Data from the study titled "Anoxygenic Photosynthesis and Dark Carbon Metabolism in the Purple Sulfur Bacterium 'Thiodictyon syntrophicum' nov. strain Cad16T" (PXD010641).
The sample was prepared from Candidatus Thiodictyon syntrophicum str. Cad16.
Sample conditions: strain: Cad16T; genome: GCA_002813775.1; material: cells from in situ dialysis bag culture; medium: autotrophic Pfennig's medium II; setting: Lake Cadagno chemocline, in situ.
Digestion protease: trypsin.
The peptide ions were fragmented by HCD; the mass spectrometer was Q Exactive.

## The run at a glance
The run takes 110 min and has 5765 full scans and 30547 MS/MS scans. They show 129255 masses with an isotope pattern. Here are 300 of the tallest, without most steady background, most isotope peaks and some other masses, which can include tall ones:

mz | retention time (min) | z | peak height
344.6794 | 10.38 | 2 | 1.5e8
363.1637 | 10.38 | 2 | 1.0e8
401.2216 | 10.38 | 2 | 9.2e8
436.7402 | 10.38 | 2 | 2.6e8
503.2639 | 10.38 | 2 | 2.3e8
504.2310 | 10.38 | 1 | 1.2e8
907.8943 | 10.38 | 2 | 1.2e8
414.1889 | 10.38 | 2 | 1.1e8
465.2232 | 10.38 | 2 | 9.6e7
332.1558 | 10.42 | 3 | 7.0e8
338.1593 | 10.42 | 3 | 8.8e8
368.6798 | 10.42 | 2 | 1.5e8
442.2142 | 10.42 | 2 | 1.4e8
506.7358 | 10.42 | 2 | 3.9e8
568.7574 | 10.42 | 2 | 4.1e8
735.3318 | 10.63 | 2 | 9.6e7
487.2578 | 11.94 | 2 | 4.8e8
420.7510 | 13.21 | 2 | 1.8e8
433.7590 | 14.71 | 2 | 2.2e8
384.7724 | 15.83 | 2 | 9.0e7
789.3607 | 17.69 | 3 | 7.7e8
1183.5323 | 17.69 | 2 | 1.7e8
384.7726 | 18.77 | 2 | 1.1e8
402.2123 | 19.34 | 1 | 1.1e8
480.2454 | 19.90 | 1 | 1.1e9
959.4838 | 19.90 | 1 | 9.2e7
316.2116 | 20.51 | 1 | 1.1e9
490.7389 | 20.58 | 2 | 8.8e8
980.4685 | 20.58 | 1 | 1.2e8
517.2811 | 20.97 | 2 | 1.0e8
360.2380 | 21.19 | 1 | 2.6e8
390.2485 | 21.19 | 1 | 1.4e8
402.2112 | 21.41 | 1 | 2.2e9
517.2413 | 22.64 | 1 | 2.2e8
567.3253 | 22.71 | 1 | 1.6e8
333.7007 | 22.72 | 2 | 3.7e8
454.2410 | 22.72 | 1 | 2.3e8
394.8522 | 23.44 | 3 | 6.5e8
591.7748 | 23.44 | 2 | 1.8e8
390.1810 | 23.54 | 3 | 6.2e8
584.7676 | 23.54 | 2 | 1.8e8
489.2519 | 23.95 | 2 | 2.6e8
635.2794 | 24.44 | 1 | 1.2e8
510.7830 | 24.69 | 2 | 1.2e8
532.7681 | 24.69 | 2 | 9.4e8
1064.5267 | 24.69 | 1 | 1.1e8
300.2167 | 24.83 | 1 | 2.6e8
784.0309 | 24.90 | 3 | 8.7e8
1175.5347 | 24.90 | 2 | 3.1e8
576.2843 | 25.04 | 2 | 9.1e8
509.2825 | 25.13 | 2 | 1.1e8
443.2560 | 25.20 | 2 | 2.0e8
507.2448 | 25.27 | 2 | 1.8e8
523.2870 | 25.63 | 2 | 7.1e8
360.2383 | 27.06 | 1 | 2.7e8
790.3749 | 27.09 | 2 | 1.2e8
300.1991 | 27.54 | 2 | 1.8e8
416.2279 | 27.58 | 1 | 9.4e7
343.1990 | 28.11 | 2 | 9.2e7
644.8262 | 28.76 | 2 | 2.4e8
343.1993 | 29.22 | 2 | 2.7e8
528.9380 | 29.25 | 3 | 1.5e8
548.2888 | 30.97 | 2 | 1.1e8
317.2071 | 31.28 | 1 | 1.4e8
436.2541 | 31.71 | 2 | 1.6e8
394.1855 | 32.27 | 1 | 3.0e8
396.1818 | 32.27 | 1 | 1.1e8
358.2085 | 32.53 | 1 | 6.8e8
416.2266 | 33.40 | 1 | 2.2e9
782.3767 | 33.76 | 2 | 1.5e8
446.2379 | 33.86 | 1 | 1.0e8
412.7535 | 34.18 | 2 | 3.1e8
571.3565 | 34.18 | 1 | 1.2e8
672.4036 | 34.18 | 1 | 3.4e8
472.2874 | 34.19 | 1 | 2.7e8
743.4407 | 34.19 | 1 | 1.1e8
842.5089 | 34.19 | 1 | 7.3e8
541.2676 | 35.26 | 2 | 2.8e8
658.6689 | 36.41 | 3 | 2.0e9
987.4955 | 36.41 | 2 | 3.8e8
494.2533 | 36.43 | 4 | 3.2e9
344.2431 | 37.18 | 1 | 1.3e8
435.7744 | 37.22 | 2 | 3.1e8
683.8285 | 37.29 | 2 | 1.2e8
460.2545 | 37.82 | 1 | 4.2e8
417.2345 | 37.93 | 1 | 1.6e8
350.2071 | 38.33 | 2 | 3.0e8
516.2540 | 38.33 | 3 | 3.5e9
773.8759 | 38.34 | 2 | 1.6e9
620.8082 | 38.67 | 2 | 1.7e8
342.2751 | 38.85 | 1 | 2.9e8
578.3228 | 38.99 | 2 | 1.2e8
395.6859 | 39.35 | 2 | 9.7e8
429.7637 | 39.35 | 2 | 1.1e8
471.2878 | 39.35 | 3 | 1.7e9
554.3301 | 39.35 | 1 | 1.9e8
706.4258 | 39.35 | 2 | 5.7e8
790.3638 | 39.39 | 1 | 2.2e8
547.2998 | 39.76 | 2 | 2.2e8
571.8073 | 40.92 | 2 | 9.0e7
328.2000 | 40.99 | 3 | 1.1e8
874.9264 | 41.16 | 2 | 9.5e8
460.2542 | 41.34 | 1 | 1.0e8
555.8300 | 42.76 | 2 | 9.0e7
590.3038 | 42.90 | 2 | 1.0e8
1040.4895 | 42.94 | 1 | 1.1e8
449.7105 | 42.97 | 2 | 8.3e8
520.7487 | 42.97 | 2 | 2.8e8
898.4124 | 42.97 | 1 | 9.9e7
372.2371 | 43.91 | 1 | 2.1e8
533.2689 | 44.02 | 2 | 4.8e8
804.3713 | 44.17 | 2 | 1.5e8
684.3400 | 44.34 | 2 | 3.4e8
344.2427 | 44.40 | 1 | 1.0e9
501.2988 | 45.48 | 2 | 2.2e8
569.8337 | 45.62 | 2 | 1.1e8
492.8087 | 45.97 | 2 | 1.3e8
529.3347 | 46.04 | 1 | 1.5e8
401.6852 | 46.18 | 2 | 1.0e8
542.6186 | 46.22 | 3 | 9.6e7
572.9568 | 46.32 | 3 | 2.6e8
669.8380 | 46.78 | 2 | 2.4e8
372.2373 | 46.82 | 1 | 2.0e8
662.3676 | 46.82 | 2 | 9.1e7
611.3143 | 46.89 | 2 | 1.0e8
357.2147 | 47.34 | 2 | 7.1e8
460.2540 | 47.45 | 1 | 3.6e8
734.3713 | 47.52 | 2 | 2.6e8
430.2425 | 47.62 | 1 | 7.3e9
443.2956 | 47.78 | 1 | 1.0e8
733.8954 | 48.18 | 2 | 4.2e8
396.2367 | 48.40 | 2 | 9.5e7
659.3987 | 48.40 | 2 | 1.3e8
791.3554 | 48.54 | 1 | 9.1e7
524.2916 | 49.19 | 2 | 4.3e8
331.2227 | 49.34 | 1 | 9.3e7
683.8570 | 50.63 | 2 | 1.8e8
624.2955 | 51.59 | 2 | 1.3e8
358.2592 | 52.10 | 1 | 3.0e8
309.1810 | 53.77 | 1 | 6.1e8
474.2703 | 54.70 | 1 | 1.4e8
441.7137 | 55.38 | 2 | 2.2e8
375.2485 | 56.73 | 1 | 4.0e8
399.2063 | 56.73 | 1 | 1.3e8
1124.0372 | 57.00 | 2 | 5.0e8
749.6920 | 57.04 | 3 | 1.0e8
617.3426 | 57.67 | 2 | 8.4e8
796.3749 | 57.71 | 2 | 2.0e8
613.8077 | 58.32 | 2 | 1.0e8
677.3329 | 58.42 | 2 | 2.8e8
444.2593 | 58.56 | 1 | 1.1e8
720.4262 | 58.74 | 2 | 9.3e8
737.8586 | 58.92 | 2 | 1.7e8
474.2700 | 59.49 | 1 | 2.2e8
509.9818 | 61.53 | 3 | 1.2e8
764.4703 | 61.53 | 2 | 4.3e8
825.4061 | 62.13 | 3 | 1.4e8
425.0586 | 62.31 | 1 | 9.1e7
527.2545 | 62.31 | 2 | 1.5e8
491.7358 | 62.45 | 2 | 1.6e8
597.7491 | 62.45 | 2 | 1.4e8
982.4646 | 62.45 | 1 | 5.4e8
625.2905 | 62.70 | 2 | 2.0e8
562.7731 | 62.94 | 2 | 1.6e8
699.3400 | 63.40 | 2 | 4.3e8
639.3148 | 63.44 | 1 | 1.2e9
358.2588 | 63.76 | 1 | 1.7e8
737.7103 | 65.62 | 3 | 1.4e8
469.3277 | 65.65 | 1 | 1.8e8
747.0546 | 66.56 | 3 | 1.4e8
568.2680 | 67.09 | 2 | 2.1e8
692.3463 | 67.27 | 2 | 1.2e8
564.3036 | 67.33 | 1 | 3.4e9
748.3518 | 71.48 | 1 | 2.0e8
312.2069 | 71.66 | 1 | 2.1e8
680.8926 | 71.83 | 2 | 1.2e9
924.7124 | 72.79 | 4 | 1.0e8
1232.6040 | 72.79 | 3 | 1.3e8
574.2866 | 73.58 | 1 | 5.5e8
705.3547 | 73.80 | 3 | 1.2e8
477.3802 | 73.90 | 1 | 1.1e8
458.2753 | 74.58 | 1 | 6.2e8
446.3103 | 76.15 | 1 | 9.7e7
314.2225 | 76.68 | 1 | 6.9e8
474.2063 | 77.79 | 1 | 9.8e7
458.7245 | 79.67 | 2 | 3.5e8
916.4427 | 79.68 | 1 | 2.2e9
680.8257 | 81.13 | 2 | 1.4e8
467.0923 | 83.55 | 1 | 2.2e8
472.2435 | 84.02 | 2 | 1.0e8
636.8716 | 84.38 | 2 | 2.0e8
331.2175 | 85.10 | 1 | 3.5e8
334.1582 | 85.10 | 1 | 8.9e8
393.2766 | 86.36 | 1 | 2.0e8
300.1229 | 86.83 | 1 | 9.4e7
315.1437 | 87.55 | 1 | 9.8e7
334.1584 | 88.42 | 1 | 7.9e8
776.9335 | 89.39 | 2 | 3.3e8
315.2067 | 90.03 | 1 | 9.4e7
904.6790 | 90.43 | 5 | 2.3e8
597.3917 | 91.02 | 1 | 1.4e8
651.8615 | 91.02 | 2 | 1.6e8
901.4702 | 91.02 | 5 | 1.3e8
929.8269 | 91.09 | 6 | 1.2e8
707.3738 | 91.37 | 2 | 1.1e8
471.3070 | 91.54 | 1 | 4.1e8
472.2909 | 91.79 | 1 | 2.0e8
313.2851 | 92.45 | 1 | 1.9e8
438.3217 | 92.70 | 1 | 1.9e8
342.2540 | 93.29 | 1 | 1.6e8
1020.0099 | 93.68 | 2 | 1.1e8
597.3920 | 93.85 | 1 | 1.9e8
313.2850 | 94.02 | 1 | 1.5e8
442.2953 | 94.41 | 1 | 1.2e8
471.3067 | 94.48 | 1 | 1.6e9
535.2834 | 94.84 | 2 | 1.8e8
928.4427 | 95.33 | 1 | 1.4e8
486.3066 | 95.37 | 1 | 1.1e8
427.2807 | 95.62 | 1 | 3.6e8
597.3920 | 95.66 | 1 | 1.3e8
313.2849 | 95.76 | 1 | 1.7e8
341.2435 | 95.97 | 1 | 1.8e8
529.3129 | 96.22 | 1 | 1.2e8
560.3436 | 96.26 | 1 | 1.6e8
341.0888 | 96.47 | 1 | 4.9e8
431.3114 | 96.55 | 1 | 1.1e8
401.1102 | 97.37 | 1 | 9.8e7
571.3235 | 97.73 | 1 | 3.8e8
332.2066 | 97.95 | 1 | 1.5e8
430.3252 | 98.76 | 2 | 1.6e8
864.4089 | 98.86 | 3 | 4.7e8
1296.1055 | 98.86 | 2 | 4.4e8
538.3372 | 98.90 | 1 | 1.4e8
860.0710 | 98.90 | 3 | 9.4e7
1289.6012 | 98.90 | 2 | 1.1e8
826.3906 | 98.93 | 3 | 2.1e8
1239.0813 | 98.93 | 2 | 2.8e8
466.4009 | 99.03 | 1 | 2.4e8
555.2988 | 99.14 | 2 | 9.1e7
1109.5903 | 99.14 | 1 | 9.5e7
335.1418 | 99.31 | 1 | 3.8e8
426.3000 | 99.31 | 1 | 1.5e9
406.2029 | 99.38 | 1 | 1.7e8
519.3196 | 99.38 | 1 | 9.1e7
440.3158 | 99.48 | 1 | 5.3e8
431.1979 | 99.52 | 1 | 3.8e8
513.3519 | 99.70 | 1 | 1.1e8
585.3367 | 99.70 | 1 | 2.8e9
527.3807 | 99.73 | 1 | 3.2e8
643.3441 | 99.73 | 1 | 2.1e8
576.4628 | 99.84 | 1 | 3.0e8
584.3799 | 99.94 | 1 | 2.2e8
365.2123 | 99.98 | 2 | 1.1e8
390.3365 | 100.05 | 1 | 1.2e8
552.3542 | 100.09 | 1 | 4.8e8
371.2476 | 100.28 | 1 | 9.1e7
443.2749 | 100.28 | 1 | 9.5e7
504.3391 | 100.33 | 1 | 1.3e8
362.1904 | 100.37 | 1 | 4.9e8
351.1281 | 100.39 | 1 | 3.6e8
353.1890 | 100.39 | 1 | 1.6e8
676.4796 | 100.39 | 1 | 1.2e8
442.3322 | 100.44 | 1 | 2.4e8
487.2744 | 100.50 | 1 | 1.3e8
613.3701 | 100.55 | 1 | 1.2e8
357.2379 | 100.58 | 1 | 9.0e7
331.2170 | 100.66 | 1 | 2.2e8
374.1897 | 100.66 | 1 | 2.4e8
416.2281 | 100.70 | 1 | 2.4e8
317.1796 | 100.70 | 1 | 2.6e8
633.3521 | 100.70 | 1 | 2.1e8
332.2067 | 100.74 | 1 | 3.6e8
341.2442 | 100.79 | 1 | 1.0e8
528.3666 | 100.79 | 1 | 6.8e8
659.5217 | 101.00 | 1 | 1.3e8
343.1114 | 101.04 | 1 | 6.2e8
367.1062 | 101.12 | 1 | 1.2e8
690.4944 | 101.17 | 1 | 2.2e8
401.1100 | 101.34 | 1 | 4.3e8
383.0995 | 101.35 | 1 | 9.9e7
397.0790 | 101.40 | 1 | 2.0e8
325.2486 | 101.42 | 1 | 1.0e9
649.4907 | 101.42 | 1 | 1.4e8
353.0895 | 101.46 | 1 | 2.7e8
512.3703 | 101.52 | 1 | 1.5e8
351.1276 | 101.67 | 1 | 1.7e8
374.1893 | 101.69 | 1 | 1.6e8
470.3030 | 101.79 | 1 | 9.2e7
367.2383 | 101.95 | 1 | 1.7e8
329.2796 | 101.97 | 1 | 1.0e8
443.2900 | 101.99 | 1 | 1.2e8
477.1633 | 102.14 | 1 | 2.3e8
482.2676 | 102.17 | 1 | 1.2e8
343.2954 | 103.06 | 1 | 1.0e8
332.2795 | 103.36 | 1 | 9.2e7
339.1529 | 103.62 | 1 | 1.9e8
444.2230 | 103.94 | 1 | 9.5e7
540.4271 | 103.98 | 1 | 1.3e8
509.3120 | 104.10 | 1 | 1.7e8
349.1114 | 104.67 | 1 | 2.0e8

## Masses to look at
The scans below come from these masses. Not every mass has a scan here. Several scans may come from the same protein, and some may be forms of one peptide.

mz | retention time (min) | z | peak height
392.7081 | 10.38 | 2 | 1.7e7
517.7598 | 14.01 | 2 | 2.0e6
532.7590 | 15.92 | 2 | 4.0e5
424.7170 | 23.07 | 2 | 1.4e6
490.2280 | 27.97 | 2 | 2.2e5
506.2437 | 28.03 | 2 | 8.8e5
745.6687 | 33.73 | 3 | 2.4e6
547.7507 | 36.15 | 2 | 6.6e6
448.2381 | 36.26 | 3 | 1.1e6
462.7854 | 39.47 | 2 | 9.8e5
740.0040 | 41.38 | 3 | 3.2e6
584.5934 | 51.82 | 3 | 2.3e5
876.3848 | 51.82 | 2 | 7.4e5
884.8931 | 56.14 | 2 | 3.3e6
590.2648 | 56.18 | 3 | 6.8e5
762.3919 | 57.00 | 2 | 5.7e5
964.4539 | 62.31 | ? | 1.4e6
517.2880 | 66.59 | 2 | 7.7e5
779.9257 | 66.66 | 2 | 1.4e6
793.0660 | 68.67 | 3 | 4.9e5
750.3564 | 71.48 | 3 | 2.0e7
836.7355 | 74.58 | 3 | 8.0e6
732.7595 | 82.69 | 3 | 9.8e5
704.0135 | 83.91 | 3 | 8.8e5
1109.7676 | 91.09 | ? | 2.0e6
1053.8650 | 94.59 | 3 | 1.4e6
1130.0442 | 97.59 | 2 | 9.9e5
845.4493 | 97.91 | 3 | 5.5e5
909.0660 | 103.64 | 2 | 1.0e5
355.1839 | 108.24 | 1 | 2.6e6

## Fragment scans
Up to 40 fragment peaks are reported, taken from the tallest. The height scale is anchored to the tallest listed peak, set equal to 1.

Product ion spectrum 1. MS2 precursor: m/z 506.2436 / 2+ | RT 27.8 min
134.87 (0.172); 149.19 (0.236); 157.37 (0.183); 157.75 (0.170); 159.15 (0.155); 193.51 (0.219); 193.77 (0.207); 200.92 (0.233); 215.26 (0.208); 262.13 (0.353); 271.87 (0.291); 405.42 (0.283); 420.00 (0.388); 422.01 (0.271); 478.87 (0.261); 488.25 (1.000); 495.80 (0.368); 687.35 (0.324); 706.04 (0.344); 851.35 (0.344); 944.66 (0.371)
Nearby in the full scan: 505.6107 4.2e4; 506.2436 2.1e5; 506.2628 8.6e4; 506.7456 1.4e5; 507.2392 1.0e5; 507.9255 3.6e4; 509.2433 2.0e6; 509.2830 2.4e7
Assigned peaks: none
Match: no reliable match

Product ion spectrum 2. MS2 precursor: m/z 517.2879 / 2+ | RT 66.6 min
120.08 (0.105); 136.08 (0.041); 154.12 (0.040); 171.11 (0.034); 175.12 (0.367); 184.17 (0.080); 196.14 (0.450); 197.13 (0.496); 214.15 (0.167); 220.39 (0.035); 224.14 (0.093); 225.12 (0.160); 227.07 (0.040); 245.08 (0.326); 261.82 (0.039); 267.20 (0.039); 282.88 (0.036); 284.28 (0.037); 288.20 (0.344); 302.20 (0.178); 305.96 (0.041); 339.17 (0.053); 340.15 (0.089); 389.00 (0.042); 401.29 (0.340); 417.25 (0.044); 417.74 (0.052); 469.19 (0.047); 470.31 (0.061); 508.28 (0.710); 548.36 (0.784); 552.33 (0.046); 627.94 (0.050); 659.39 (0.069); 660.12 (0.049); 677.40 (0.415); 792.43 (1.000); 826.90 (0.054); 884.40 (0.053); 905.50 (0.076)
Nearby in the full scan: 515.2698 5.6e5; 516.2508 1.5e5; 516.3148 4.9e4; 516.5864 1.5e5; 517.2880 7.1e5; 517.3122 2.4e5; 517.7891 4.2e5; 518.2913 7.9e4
Assigned peaks:
y1 +R 175.12
y2 +L 288.20
y3 +L 401.29
y4 +F 548.36
y5 +E 677.40
y6 +D 792.43
y7 +L 905.50
y5-18 659.39
b2-18 224.14
b2-17 225.12
b3-18 339.17
b3-17 340.15
b4-17 469.19
a2 214.15
p-18^2 508.28
DE-18 internal 227.07
DE internal 245.08
imm(F) 120.08
Match: QLDEFLLR (confident, 99%)

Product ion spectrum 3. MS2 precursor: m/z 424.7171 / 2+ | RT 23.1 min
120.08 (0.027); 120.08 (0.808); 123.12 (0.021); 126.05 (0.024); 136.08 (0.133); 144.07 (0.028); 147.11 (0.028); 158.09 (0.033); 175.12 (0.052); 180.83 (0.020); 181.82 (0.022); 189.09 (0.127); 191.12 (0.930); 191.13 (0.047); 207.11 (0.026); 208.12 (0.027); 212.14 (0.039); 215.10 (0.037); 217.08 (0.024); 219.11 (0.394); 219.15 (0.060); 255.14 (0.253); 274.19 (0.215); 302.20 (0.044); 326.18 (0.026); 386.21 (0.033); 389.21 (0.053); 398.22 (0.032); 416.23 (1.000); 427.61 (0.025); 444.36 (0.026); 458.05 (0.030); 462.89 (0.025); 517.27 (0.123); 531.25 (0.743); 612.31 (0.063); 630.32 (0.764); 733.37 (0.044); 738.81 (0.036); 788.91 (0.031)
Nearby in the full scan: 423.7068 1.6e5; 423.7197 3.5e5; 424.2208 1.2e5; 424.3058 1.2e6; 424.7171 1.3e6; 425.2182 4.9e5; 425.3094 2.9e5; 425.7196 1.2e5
Assigned peaks:
y1 +R 175.12
y4 +GSP 416.23
y5 +D 531.25
y6 +V 630.32
b2 +AF 219.11
y1-17 158.09
y2-17 255.14
y4-18 398.22
y6-18 612.31
a2 191.12
VD internal 215.10
imm(F) 120.08
Match: AFVDGSPR (confident, 99%)

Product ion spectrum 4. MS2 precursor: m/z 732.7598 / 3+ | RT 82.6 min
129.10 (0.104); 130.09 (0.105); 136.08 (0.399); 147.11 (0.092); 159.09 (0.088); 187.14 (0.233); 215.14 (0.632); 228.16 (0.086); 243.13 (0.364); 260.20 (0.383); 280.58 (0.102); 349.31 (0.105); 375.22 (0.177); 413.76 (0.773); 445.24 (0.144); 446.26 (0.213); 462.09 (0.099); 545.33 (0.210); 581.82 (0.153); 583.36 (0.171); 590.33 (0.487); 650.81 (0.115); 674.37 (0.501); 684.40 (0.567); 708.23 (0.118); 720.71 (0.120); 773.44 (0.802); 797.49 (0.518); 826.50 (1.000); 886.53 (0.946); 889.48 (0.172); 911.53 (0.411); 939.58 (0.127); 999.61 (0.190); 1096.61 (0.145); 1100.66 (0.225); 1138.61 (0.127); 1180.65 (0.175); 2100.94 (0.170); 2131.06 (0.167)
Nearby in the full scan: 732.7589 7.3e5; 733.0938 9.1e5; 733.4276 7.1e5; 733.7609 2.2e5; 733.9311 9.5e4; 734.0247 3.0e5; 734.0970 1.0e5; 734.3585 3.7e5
Assigned peaks:
y1 +K 147.11
y2 +L 260.20
y3 +D 375.22
y4 +A 446.26
y5 +V 545.33
y6 +E 674.37
y7 +V 773.44
y8 +L 886.53
y9 +I 999.61
y10 +T 1100.66
b5 583.36
b6 +T 684.40
b7 +I 797.49
b8 +N 911.53
b10 +GQ 1096.61
y1-18 129.10
y1-17 130.09
b11-18^2 590.33
IT-28 internal 187.14
IT internal 215.14
EI internal 243.13
Match: ALREITINGQTILVEVADLK (confident, 99%)

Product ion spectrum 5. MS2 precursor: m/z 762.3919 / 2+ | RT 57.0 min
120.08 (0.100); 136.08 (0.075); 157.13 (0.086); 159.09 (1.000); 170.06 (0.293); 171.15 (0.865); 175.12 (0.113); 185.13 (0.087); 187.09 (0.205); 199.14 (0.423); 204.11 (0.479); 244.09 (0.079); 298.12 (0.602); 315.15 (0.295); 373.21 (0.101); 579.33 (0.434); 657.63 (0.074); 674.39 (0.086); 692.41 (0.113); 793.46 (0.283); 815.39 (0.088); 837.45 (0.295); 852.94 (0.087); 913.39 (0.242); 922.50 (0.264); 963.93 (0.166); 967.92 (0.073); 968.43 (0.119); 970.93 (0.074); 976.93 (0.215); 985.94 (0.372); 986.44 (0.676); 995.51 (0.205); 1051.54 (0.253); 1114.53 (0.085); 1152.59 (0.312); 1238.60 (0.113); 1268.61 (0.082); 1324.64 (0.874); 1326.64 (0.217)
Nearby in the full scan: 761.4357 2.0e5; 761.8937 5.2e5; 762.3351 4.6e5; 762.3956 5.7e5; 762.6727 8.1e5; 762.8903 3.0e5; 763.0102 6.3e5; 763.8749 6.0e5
Assigned peaks:
y1 +R 175.12
y4 +YQL 579.33
y5 +I 692.41
y6 +T 793.46
y7 +E 922.50
y8 +E 1051.54
y9 +T 1152.59
y11 +GD 1324.64
b2 +VV 199.14
a2 171.15
imm(Y) 136.08
Match: VVGDTEETIYQLR picked at isotope +1 (confident, 99%)

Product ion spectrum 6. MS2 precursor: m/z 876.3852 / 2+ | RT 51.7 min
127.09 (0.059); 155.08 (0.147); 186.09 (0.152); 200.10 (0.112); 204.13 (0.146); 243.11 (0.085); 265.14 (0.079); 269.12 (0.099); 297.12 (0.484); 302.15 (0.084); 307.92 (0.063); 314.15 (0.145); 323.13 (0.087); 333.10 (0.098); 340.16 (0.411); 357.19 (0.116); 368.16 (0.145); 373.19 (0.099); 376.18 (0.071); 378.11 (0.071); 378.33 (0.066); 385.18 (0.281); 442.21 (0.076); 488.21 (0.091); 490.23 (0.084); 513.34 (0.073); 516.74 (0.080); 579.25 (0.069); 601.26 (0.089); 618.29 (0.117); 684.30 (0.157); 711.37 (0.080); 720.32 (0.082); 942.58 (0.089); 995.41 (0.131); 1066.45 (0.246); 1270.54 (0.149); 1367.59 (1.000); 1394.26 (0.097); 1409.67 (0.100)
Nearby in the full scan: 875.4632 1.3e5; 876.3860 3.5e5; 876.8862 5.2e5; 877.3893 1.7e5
Assigned peaks:
y2 +GK 204.13
y4 +GD 376.18
y5 +N 490.23
y6 +Q 618.29
y9 +DFD 995.41
y10 +A 1066.45
y12 +GF 1270.54
y13 +P 1367.59
y13^2 684.30
b3 +GAA 200.10
b4 +N 314.15
b5 +A 385.18
y6-17 601.26
b4-17 297.12
b5-17 368.16
a5 357.19
PG-28 internal 127.09
PG internal 155.08
AN internal 186.09
QN internal 243.11
PGF internal 302.15
NAPG internal 340.16
APGF internal 373.19
PGFAD internal 488.21
Match: GAANAPGFADFDQNGDGK (confident, 99%)

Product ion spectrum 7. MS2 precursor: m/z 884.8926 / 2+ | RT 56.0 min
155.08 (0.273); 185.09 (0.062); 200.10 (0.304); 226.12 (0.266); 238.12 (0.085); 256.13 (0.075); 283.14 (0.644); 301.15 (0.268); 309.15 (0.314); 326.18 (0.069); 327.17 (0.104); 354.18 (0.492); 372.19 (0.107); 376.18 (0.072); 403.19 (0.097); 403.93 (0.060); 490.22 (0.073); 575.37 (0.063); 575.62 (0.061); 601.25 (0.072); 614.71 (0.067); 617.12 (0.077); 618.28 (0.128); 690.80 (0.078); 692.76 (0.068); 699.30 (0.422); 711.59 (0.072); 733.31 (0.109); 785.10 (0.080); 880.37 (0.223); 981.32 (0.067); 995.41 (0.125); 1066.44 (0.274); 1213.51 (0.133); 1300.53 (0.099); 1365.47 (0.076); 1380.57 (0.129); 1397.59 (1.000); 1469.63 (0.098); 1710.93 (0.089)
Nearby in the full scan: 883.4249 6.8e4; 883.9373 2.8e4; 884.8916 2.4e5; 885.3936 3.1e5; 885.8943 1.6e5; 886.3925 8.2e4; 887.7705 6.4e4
Assigned peaks:
y4 376.18
y5 +N 490.22
y6 +Q 618.28
y7 +D 733.31
y8 +F 880.37
y9 +D 995.41
y10 +A 1066.44
y11 +F 1213.51
y12 +S 1300.53
y13 +P 1397.59
y13^2 699.30
b3 +GAA 200.10
b4 +T 301.15
b5 +A 372.19
y6-17 601.25
y13-17 1380.57
b4-18 283.14
b5-18 354.18
PS internal 185.09
APS-18 internal 238.12
APS internal 256.13
APSF internal 403.19
Match: GAATAPSFADFDQNGDGK (confident, 99%)

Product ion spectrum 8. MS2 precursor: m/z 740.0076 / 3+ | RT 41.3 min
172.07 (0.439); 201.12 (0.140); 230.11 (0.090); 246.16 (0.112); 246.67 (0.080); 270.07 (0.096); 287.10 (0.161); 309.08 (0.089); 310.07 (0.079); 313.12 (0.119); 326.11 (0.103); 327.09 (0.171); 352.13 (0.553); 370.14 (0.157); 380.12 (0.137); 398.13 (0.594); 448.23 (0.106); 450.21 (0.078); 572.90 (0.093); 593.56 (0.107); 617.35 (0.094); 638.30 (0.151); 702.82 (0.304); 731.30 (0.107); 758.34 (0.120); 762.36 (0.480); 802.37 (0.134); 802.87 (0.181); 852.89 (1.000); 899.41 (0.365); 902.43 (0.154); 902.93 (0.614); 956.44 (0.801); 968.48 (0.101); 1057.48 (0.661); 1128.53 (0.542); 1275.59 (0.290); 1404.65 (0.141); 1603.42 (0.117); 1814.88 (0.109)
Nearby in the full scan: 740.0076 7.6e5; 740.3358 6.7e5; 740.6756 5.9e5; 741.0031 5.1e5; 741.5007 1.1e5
Assigned peaks:
y2 +AR 246.16
y4 +MA 448.23
y7 +GEQ 762.36
y8 +H 899.41
y8^2 450.21
y9 +G 956.44
y10 +T 1057.48
y11 +A 1128.53
y12 +F 1275.59
y12^2 638.30
y13 +E 1404.65
y13^2 702.82
y15^2 +AQ 802.37
y16^2 +T 852.89
y17^2 +V 902.43
b2 +NG 172.07
b3 +D 287.10
y14-17^2 758.34
b3-17 270.07
b4-18 326.11
b4-17 327.09
b5-17 398.13
VT internal 201.12
ATG internal 230.11
y15^2 isotope 802.87
Match: NGDGAVTAQEFATGHGEQMAAR (probable, 90%)

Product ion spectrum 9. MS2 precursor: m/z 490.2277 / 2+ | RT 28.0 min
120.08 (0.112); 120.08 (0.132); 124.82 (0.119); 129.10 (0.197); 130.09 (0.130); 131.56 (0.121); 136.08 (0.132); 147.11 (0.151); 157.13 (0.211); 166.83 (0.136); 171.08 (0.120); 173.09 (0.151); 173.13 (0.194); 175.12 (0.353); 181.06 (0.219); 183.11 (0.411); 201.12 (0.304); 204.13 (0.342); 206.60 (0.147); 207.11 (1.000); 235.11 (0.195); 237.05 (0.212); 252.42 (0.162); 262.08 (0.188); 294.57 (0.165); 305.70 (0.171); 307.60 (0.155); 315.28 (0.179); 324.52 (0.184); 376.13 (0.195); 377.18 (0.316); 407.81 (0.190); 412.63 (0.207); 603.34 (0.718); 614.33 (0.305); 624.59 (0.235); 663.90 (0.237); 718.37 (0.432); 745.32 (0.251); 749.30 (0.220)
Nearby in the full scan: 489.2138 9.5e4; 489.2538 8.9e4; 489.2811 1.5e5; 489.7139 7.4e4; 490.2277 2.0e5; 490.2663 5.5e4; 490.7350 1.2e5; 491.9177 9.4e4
Assigned peaks:
y1 +R 175.12
y3 +SD 377.18
y5 +IL 603.34
y6 +D 718.37
b2 +NM(ox) 262.08
Match: NM(ox)DILSDR (possible, 45%); else other (possible, 55%)

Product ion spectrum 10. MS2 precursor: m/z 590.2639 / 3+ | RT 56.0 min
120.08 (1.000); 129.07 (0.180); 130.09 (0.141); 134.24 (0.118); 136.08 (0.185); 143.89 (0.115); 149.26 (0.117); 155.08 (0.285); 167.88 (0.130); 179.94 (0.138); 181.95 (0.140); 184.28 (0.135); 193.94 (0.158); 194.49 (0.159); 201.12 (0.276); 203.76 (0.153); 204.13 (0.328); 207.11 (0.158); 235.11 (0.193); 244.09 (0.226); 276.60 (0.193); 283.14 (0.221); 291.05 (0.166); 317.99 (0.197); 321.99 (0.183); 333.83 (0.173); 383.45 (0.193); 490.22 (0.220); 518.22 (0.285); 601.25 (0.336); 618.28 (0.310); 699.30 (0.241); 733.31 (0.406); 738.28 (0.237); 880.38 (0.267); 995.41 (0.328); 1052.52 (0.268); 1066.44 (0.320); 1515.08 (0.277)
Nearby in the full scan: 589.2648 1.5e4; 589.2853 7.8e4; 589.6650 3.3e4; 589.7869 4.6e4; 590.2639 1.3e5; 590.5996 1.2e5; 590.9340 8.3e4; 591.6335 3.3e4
Same neutral mass as scan 7, at another charge and at about the same time. Shared peaks include scan 7's y5, y6, y7, y8, y9, y10 and y13^2.
Assigned peaks:
y2 +GK 204.13
y5 +NGD 490.22
y6 +Q 618.28
y7 +D 733.31
y8 +F 880.38
y9 +D 995.41
y10 +A 1066.44
y13^2 +PSF 699.30
b2 +GA 129.07
y1-17 130.09
y6-17 601.25
b4-18 283.14
SF-28 internal 207.11
SF internal 235.11
DQ internal 244.09
PSFAD internal 518.22
imm(F) 120.08
Match: GAATAPSFADFDQNGDGK (confident, 99%)

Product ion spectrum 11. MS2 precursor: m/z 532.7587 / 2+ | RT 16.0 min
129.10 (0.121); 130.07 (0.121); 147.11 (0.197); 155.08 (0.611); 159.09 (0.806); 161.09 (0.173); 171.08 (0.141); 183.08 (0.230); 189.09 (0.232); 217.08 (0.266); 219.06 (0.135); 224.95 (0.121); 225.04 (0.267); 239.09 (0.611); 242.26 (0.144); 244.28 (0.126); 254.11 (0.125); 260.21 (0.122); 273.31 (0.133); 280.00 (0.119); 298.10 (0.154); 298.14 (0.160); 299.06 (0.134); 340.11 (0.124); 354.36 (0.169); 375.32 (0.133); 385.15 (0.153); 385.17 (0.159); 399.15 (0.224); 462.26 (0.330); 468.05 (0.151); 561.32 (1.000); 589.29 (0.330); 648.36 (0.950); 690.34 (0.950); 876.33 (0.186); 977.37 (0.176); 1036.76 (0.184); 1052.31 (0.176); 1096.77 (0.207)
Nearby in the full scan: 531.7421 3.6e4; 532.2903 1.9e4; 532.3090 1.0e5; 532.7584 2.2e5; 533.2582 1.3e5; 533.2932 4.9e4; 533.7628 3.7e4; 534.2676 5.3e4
Assigned peaks:
y1 +K 147.11
y4 +DTV 462.26
y5 +V 561.32
y6 +S 648.36
y1-18 129.10
b2-18 183.08
b3-18 298.10
b4-18 399.15
Match: EADTSVDTVK (probable, 90%)

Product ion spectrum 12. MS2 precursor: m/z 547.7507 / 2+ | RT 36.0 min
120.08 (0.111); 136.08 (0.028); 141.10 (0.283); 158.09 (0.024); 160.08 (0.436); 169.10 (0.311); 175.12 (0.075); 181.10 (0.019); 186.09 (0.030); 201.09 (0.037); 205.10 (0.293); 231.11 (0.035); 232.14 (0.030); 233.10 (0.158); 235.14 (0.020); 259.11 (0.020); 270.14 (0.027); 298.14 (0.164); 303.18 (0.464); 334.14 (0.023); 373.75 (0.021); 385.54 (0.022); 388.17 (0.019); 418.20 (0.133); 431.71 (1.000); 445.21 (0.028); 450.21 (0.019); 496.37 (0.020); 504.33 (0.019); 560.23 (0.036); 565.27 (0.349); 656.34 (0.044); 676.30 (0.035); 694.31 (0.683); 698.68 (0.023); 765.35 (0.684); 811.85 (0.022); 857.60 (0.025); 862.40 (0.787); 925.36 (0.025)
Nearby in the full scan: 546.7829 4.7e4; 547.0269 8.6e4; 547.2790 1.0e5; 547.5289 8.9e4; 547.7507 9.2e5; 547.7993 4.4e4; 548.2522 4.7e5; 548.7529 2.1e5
Assigned peaks:
y1 +R 175.12
y2 +G 232.14
y3 +A 303.18
y4 +D 418.20
y5 +F 565.27
y6 +E 694.31
y7 +A 765.35
y8 +P 862.40
y8^2 431.71
b2 +MT 233.10
y1-17 158.09
y6-18 676.30
a2 205.10
PA-28 internal 141.10
PA internal 169.10
AE internal 201.09
TPA internal 270.14
PAE internal 298.14
FDA internal 334.14
PAEF internal 445.21
PAEFD internal 560.23
imm(F) 120.08
Match: MTPAEFDAGR (confident, 99%)

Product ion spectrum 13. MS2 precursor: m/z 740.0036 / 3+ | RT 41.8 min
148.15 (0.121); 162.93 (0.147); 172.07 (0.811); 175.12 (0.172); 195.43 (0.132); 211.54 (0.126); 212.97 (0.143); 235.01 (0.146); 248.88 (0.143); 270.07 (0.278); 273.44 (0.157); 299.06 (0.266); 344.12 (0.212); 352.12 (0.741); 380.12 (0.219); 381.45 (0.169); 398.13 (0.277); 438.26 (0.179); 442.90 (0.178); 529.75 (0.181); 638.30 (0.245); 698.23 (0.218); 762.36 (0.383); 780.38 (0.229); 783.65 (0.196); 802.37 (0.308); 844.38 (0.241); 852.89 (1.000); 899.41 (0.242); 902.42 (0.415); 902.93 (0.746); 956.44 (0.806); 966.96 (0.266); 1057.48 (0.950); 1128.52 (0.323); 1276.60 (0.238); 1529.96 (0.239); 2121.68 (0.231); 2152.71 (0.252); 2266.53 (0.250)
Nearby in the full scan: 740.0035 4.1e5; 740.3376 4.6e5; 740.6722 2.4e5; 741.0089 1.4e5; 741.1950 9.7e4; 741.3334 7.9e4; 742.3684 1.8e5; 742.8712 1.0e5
Same precursor as scan 8. The peaks in common include scan 8's y8, y9, y10, y11, y12^2, y15^2, y16^2 and y17^2.
Assigned peaks:
y1 +R 175.12
y7 762.36
y8 +H 899.41
y9 +G 956.44
y10 +T 1057.48
y11 +A 1128.52
y12^2 +F 638.30
y15^2 +AQE 802.37
y16^2 +T 852.89
y17^2 +V 902.42
b2 +NG 172.07
b4 +DG 344.12
y16-17^2 844.38
b3-17 270.07
b5-17 398.13
y17^2 isotope 902.93
Match: NGDGAVTAQEFATGHGEQMAAR (confident, 99%)

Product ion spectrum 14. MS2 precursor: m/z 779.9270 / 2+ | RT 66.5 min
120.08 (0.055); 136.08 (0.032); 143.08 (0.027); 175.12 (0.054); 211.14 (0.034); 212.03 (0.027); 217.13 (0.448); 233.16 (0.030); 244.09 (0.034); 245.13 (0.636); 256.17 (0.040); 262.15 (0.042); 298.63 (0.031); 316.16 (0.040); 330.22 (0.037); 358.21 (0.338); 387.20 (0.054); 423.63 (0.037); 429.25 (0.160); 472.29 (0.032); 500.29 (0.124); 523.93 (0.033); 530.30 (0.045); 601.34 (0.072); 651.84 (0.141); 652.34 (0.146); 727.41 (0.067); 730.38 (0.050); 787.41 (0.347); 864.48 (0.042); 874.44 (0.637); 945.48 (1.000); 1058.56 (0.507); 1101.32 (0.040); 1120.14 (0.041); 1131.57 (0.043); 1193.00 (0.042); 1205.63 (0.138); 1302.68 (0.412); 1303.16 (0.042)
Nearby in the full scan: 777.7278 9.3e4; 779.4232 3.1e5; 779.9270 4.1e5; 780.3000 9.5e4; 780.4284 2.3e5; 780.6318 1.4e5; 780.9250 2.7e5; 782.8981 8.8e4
Assigned peaks:
y1 +R 175.12
y5 530.30
y6 +A 601.34
y7 +E 730.38
y8 +G 787.41
y9 +S 874.44
y10 +A 945.48
y11 +I 1058.56
y12 +F 1205.63
y13 +P 1302.68
y13^2 651.84
b2 +AA 143.08
b3 +L 256.17
b5 +PF 500.29
a5 472.29
LP internal 211.14
PF-28 internal 217.13
PF internal 245.13
LPF internal 358.21
ALPF internal 429.25
imm(F) 120.08
y13^2 isotope 652.34
Match: AALPFIASGEANAAVR picked at isotope +1 (confident, 99%)

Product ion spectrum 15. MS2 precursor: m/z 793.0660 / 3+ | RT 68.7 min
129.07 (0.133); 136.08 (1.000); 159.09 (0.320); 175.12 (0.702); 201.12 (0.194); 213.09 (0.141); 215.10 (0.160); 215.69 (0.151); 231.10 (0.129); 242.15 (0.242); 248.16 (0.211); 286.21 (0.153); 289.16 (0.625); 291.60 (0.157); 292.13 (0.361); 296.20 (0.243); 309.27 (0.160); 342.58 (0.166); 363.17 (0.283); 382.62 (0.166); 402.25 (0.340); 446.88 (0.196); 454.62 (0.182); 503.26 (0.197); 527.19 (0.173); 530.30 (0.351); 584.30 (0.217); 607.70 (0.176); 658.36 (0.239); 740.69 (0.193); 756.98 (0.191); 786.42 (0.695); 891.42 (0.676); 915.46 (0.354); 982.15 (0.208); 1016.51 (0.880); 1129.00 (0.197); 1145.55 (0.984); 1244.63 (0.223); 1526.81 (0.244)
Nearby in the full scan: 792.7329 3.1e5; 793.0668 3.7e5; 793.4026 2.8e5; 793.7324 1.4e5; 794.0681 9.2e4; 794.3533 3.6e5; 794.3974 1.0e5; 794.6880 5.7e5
Assigned peaks:
y1 +R 175.12
y2 +N 289.16
y3 +L 402.25
y4 +Q 530.30
y5 +Q 658.36
y6 +Q 786.42
y7 +E 915.46
y8 +T 1016.51
y9 +E 1145.55
y10 +V 1244.63
b2 +YQ 292.13
b3 +A 363.17
b8 891.42
ET-18 internal 213.09
VD internal 215.10
ET internal 231.10
LQ internal 242.15
imm(Y) 136.08
Match: YQASVDQVLQVETEQQQLNR picked at isotope +1 (confident, 99%)

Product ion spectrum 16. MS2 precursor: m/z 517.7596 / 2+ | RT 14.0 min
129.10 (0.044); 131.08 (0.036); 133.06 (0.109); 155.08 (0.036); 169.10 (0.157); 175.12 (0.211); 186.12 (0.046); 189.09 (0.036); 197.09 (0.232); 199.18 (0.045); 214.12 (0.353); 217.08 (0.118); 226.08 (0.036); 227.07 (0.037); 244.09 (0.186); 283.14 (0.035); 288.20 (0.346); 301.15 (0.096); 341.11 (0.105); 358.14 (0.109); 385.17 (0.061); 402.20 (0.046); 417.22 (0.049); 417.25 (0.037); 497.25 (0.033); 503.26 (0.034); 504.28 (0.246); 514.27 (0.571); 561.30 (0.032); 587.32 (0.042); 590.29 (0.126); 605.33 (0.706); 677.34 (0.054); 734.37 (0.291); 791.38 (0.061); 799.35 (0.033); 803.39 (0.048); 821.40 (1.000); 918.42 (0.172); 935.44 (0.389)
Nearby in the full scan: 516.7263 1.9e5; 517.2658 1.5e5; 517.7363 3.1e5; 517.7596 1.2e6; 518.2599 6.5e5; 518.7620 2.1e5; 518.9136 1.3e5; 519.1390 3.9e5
Assigned peaks:
y1 +R 175.12
y2 +L 288.20
y3 +E 417.25
y4 +S 504.28
y5 +T 605.33
y6 +E 734.37
y7 +S 821.40
y8 +N 935.44
b2 +VN 214.12
b3 +S 301.15
y5-18 587.32
y7-18 803.39
y7-18^2 402.20
y8-17 918.42
b2-17 197.09
b3-18 283.14
a2 186.12
TS internal 189.09
SE internal 217.08
Match: VNSETSELR (confident, 99%)

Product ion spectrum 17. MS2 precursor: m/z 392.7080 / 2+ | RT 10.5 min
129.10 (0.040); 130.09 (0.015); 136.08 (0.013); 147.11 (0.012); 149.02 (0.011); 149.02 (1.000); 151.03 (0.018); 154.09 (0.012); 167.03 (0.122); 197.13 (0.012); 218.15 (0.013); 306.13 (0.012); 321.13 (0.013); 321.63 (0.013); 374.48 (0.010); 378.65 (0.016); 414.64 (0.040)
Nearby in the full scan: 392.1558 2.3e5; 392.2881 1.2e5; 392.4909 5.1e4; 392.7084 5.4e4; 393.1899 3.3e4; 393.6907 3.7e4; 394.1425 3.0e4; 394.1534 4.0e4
Assigned peaks: none
Match: no reliable match

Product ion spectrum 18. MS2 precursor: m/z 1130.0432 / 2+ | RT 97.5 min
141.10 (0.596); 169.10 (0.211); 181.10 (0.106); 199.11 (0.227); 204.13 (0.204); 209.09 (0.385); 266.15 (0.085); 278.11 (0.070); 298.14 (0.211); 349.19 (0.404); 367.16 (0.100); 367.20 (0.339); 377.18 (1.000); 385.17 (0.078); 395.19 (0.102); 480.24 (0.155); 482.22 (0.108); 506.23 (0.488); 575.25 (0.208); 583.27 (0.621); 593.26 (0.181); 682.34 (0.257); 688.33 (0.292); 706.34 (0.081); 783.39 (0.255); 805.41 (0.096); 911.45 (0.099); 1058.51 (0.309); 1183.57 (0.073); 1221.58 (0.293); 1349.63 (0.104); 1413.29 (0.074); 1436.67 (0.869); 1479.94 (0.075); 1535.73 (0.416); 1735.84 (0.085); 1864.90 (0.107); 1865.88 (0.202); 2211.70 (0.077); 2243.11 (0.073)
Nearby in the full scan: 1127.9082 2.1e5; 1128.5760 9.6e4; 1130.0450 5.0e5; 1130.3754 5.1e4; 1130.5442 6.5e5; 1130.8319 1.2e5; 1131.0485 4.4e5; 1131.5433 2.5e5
Assigned peaks: none
Match: unknown

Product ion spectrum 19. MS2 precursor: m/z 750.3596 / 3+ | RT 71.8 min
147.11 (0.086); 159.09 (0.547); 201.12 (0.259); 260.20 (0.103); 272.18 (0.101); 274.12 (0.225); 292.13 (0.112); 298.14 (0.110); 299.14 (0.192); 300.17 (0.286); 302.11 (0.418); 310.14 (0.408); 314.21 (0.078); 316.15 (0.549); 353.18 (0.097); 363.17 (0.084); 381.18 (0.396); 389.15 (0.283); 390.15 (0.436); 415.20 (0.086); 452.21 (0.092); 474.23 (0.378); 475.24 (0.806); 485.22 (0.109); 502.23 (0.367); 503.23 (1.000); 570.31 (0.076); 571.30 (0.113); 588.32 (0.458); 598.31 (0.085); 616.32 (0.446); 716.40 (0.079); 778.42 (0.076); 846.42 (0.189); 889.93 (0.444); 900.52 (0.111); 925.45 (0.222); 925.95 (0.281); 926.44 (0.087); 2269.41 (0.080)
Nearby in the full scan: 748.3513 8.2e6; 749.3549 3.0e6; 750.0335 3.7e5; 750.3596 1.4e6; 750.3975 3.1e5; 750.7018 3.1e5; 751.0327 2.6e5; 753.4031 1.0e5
Assigned peaks:
y1 +K 147.11
y2 +L 260.20
y15^2 846.42
y16^2 +S 889.93
y17^2 +A 925.45
y5-17^2 300.17
b3-18 310.14
b4-18 381.18
b5-18 452.21
y17^2 isotope 925.95
Match: EPTAASAESGDMTDRIDQLLK picked at isotope +1 (probable, 90%)

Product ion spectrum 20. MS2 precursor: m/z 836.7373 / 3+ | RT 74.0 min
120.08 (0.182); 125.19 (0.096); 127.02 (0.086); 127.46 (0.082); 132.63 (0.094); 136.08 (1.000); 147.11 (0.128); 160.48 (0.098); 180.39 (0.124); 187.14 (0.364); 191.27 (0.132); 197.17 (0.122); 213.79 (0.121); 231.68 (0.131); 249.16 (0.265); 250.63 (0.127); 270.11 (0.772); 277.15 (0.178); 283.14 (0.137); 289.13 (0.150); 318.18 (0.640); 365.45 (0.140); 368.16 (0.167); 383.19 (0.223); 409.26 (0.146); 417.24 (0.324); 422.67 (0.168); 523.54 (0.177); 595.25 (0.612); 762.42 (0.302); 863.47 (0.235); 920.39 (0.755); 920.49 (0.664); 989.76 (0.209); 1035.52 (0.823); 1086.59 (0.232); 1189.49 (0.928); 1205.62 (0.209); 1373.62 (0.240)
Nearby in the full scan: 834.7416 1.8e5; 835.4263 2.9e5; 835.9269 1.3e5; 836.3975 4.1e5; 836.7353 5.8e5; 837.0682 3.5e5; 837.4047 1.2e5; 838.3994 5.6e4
Assigned peaks: none
Match: unidentified
A peptide near this m/z would explain some peaks: YDSVHGNFPGDIAVDGTTMIVNGK (3+), giving y1 147.11, y3 318.18, y4 417.24, y7 762.42, b8 920.39, y9 920.49, y10 1035.52, b11 1189.49, y12 1205.62, b13 1373.62

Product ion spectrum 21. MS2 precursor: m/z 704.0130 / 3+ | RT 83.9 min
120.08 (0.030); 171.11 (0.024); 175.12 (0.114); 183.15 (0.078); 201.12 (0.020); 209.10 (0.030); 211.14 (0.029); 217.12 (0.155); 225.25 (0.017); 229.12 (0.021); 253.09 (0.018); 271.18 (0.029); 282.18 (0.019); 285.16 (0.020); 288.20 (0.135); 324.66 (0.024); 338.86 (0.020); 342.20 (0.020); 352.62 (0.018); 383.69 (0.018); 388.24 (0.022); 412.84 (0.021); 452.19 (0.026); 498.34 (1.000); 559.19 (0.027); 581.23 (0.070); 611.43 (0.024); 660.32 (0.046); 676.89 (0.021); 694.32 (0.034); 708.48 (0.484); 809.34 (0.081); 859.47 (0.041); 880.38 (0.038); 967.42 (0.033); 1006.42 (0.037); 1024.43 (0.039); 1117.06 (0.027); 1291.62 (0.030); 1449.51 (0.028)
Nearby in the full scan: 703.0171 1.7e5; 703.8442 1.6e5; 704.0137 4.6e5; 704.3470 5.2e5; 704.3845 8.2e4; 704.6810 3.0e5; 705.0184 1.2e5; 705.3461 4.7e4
Assigned peaks: none
Match: unknown

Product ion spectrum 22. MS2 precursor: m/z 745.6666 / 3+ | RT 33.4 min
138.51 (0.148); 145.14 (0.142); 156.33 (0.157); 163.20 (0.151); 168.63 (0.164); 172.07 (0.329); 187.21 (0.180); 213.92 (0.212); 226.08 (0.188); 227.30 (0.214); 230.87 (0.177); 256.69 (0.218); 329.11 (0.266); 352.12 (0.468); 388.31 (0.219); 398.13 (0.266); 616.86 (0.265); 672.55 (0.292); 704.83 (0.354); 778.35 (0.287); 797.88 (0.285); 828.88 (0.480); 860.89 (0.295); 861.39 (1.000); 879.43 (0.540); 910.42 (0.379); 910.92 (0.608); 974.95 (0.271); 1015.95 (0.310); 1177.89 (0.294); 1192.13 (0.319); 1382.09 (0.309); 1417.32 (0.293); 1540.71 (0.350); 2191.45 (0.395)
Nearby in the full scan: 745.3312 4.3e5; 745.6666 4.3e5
Assigned peaks:
y7 778.35
y16^2 861.39
y17^2 +V 910.92
y19^2 +GA 974.95
b2 +NG 172.07
b5-17 398.13
Match: NGDGAVTAQ(deam)EFATGHGEQM(ox)AAR (unlikely, 35%); else NGDGAVTAQEFATGHGEQM(ox)AAR picked at isotope +1 (unlikely, 15%); else other (possible, 50%)

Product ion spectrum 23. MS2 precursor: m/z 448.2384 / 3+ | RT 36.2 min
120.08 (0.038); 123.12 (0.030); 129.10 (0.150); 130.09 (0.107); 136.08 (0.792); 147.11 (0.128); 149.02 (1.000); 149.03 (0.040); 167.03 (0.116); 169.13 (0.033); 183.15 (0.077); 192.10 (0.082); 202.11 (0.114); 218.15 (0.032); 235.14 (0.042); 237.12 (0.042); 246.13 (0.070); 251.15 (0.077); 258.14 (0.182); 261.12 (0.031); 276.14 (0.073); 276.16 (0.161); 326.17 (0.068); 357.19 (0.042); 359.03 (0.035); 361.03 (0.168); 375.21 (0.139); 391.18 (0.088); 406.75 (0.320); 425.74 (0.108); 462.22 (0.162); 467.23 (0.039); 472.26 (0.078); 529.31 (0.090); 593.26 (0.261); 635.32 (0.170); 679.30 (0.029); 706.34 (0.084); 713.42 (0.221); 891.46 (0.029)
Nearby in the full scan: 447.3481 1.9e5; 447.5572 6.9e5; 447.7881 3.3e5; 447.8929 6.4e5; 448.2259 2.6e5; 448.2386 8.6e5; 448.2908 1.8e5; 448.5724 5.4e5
Assigned peaks:
y1 +K 147.11
y2 +A 218.15
y7 713.42
y8^2 +H 425.74
y1-18 129.10
y1-17 130.09
a2 237.12
PDI internal 326.17
TDIH internal 467.23
imm(Y) 136.08
Match: YTDIHPDIVAAK (probable, 90%)

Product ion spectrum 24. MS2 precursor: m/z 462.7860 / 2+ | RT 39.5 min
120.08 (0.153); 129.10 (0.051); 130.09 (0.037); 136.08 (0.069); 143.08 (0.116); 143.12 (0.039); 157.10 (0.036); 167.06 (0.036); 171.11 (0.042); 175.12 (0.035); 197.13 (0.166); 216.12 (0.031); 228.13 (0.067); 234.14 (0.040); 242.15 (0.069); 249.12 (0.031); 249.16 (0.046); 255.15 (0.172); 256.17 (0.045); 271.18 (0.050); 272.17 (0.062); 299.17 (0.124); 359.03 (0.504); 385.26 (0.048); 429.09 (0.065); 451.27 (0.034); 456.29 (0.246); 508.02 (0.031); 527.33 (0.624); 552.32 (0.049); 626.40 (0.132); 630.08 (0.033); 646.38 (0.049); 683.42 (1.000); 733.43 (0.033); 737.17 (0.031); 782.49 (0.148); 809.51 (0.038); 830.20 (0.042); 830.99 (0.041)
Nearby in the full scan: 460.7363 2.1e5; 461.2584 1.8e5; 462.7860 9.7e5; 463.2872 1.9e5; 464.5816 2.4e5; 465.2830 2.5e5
Assigned peaks:
y1 +R 175.12
y2 +P 272.17
y3 +L 385.26
y4 +A 456.29
y5 +A 527.33
y6 +V 626.40
y7 +G 683.42
y8 +V 782.49
b2 +AA 143.08
b3 +V 242.15
b4 +G 299.17
y2-17 255.15
b6-18 451.27
a4 271.18
VG-28 internal 129.10
AV-28 internal 143.12
VG internal 157.10
AV internal 171.11
AVG internal 228.13
VGV internal 256.17
Match: AAVGVAALPR (confident, 99%)

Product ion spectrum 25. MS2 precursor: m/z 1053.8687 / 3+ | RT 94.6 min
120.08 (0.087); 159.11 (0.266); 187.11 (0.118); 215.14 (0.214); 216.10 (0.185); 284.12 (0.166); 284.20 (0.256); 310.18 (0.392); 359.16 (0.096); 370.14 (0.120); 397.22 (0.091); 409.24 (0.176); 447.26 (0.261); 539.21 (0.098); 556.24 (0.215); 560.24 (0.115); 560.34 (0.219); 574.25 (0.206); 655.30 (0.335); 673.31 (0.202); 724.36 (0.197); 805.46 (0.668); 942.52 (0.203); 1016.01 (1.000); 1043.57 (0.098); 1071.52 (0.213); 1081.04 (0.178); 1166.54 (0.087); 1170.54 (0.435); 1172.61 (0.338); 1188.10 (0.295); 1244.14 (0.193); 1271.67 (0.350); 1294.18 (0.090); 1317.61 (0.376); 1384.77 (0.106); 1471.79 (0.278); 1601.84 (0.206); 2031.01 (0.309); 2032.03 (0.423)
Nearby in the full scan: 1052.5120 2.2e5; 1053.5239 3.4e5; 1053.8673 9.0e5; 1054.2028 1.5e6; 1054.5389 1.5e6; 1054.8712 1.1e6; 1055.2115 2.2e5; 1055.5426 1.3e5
Assigned peaks:
y2 +YK 310.18
y3 +V 409.24
y6 +PWL 805.46
y7 +H 942.52
y8 +T 1043.57
y9 +E 1172.61
y10 +V 1271.67
y11 +L 1384.77
y12 +S 1471.79
y17 2031.01
y17^2 1016.01
y21^2 1244.14
b2 +SV 187.11
b4 +GD 359.16
b6 +SQ 574.25
b7 +V 673.31
y18-18^2 1071.52
b6-18 556.24
b7-18 655.30
a2 159.11
LT internal 215.14
SQ internal 216.10
PDA internal 284.12
PWL internal 397.22
PDAFE internal 560.24
imm(F) 120.08
y17 isotope 2032.03
Match: SVGDSQVLTLEPDAFESLVETHPWLVYK (confident, 99%)

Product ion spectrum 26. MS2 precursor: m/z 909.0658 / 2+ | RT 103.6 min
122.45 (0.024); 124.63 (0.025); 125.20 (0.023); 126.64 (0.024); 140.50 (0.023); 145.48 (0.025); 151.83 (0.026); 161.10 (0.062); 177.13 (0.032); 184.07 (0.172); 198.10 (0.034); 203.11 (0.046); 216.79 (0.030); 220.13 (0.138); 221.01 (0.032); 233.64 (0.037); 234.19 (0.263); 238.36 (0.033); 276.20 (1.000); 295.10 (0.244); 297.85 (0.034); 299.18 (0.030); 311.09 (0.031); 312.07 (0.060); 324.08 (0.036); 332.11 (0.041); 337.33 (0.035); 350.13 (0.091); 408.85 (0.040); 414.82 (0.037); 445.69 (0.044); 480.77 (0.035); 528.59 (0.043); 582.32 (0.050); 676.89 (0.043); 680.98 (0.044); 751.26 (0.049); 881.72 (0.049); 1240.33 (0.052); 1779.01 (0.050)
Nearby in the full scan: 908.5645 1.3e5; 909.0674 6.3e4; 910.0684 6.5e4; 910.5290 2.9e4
Assigned peaks: none
Match: no reliable match

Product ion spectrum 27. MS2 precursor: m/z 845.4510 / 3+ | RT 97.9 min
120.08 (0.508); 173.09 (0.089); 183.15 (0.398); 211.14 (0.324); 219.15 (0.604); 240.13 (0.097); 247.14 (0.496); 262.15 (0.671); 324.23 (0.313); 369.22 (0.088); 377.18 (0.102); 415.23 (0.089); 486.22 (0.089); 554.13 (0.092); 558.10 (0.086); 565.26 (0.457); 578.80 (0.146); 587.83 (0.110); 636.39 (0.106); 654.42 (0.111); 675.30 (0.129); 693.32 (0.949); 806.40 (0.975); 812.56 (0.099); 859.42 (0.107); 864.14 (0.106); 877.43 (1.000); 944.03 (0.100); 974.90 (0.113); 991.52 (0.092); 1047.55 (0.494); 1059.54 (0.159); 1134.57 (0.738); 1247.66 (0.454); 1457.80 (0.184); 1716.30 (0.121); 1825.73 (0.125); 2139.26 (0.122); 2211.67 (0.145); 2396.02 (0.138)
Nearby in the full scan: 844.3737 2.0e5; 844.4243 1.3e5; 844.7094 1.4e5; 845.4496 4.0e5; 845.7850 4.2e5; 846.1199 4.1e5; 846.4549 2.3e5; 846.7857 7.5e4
Assigned peaks:
y2 +SR 262.15
y3 +D 377.18
y5 +TS 565.26
y6 +Q 693.32
y7 +I 806.40
y8 +A 877.43
y10 +GL 1047.55
y11 +S 1134.57
y12 +L 1247.66
y14 +PL 1457.80
b2 +VF 247.14
y6-18 675.30
y8-18 859.42
b10-18 1059.54
a2 219.15
PL-28 internal 183.15
PL internal 211.14
PLL internal 324.23
imm(F) 120.08
Match: VFVDTDSVLTPLLSGLAIQTSDSR (probable, 90%)

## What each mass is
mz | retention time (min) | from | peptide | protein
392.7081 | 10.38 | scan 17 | unknown | -
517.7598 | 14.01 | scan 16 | VNSETSELR | Crp/Fnr family transcriptional regulator (A0A2K8U6D7)
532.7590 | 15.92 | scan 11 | EADTSVDTVK | Chain length-determining protein (A0A2K8UC81)
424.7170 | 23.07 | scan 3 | AFVDGSPR | Crp/Fnr family transcriptional regulator (A0A2K8U6D7)
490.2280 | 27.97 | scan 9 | NM(ox)DILSDR (only a guess) | Chain length-determining protein (A0A2K8UC81), if the peptide is right
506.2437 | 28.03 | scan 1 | unknown | -
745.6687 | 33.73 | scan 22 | NGDGAVTAQ(deam)EFATGHGEQM(ox)AAR (only a guess) | EF-hand domain-containing protein (A0A2K8U8W4), if the peptide is right
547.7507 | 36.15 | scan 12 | MTPAEFDAGR | EF-hand domain-containing protein (A0A2K8U8W4)
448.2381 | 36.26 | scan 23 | YTDIHPDIVAAK | Chain length-determining protein (A0A2K8UC81)
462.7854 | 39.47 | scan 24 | AAVGVAALPR | Reactive intermediate/imine deaminase (A0A2K8U810)
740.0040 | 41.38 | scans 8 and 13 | NGDGAVTAQEFATGHGEQMAAR | EF-hand domain-containing protein (A0A2K8U8W4)
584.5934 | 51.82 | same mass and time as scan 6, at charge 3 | GAANAPGFADFDQNGDGK | a variant or close relative of EF-hand domain-containing protein (A0A2K8U8W4)
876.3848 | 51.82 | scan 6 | GAANAPGFADFDQNGDGK | a variant or close relative of EF-hand domain-containing protein (A0A2K8U8W4)
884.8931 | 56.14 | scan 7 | GAATAPSFADFDQNGDGK | EF-hand domain-containing protein (A0A2K8U8W4)
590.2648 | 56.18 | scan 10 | GAATAPSFADFDQNGDGK | EF-hand domain-containing protein (A0A2K8U8W4)
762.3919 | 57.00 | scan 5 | VVGDTEETIYQLR picked at isotope +1 | Crp/Fnr family transcriptional regulator (A0A2K8U6D7)
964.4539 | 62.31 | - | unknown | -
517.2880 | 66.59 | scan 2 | QLDEFLLR | Chain length-determining protein (A0A2K8UC81)
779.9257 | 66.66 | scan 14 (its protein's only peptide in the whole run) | AALPFIASGEANAAVR picked at isotope +1 | Trypsin-co-occurring domain-containing protein (A0A2K8U6D1) (rests on one peptide)
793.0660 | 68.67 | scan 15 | YQASVDQVLQVETEQQQLNR picked at isotope +1 | Chain length-determining protein (A0A2K8UC81)
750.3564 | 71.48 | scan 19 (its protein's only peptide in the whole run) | EPTAASAESGDMTDRIDQLLK picked at isotope +1 | Trypsin-co-occurring domain-containing protein (A0A2K8U6D1) (rests on one peptide)
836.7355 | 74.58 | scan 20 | unknown | -
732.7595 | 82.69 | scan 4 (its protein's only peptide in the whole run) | ALREITINGQTILVEVADLK | Trypsin-co-occurring domain-containing protein (A0A2K8U6D1) (rests on one peptide)
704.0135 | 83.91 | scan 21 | unknown | -
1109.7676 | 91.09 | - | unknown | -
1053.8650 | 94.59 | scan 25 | SVGDSQVLTLEPDAFESLVETHPWLVYK | Crp/Fnr family transcriptional regulator (A0A2K8U6D7)
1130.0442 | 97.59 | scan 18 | unknown | -
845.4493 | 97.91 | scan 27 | VFVDTDSVLTPLLSGLAIQTSDSR | Chain length-determining protein (A0A2K8UC81)
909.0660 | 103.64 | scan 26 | unknown | -
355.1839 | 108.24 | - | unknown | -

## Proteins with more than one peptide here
- Scans 2, 11, 15, 23 and 27: 5 peptides of Chain length-determining protein (THSYN_21220, A0A2K8UC81, Candidatus Thiodictyon). These scans cover residues 77-100, 302-321, 388-407 and 431-440 of its 554 residues. Scan 9 may belong here too.
- Scans 3, 5, 16 and 25: 4 peptides of Crp/Fnr family transcriptional regulator (THSYN_09320, A0A2K8U6D7, Candidatus Thiodictyon). These scans cover residues 65-77, 86-93, 99-126 and 142-150 of its 160 residues.
- Scans 4, 14 and 19: 3 peptides of Trypsin-co-occurring domain-containing protein (THSYN_09425, A0A2K8U6D1, Candidatus Thiodictyon). These scans cover residues 2-21, 32-52 and 82-97 of its 106 residues.
- Scans 6, 7, 8, 10, 12 and 13: 4 peptides of EF-hand domain-containing protein (THSYN_14350, A0A2K8U8W4, Candidatus Thiodictyon) or of its close relatives. Scan 22 may belong here too.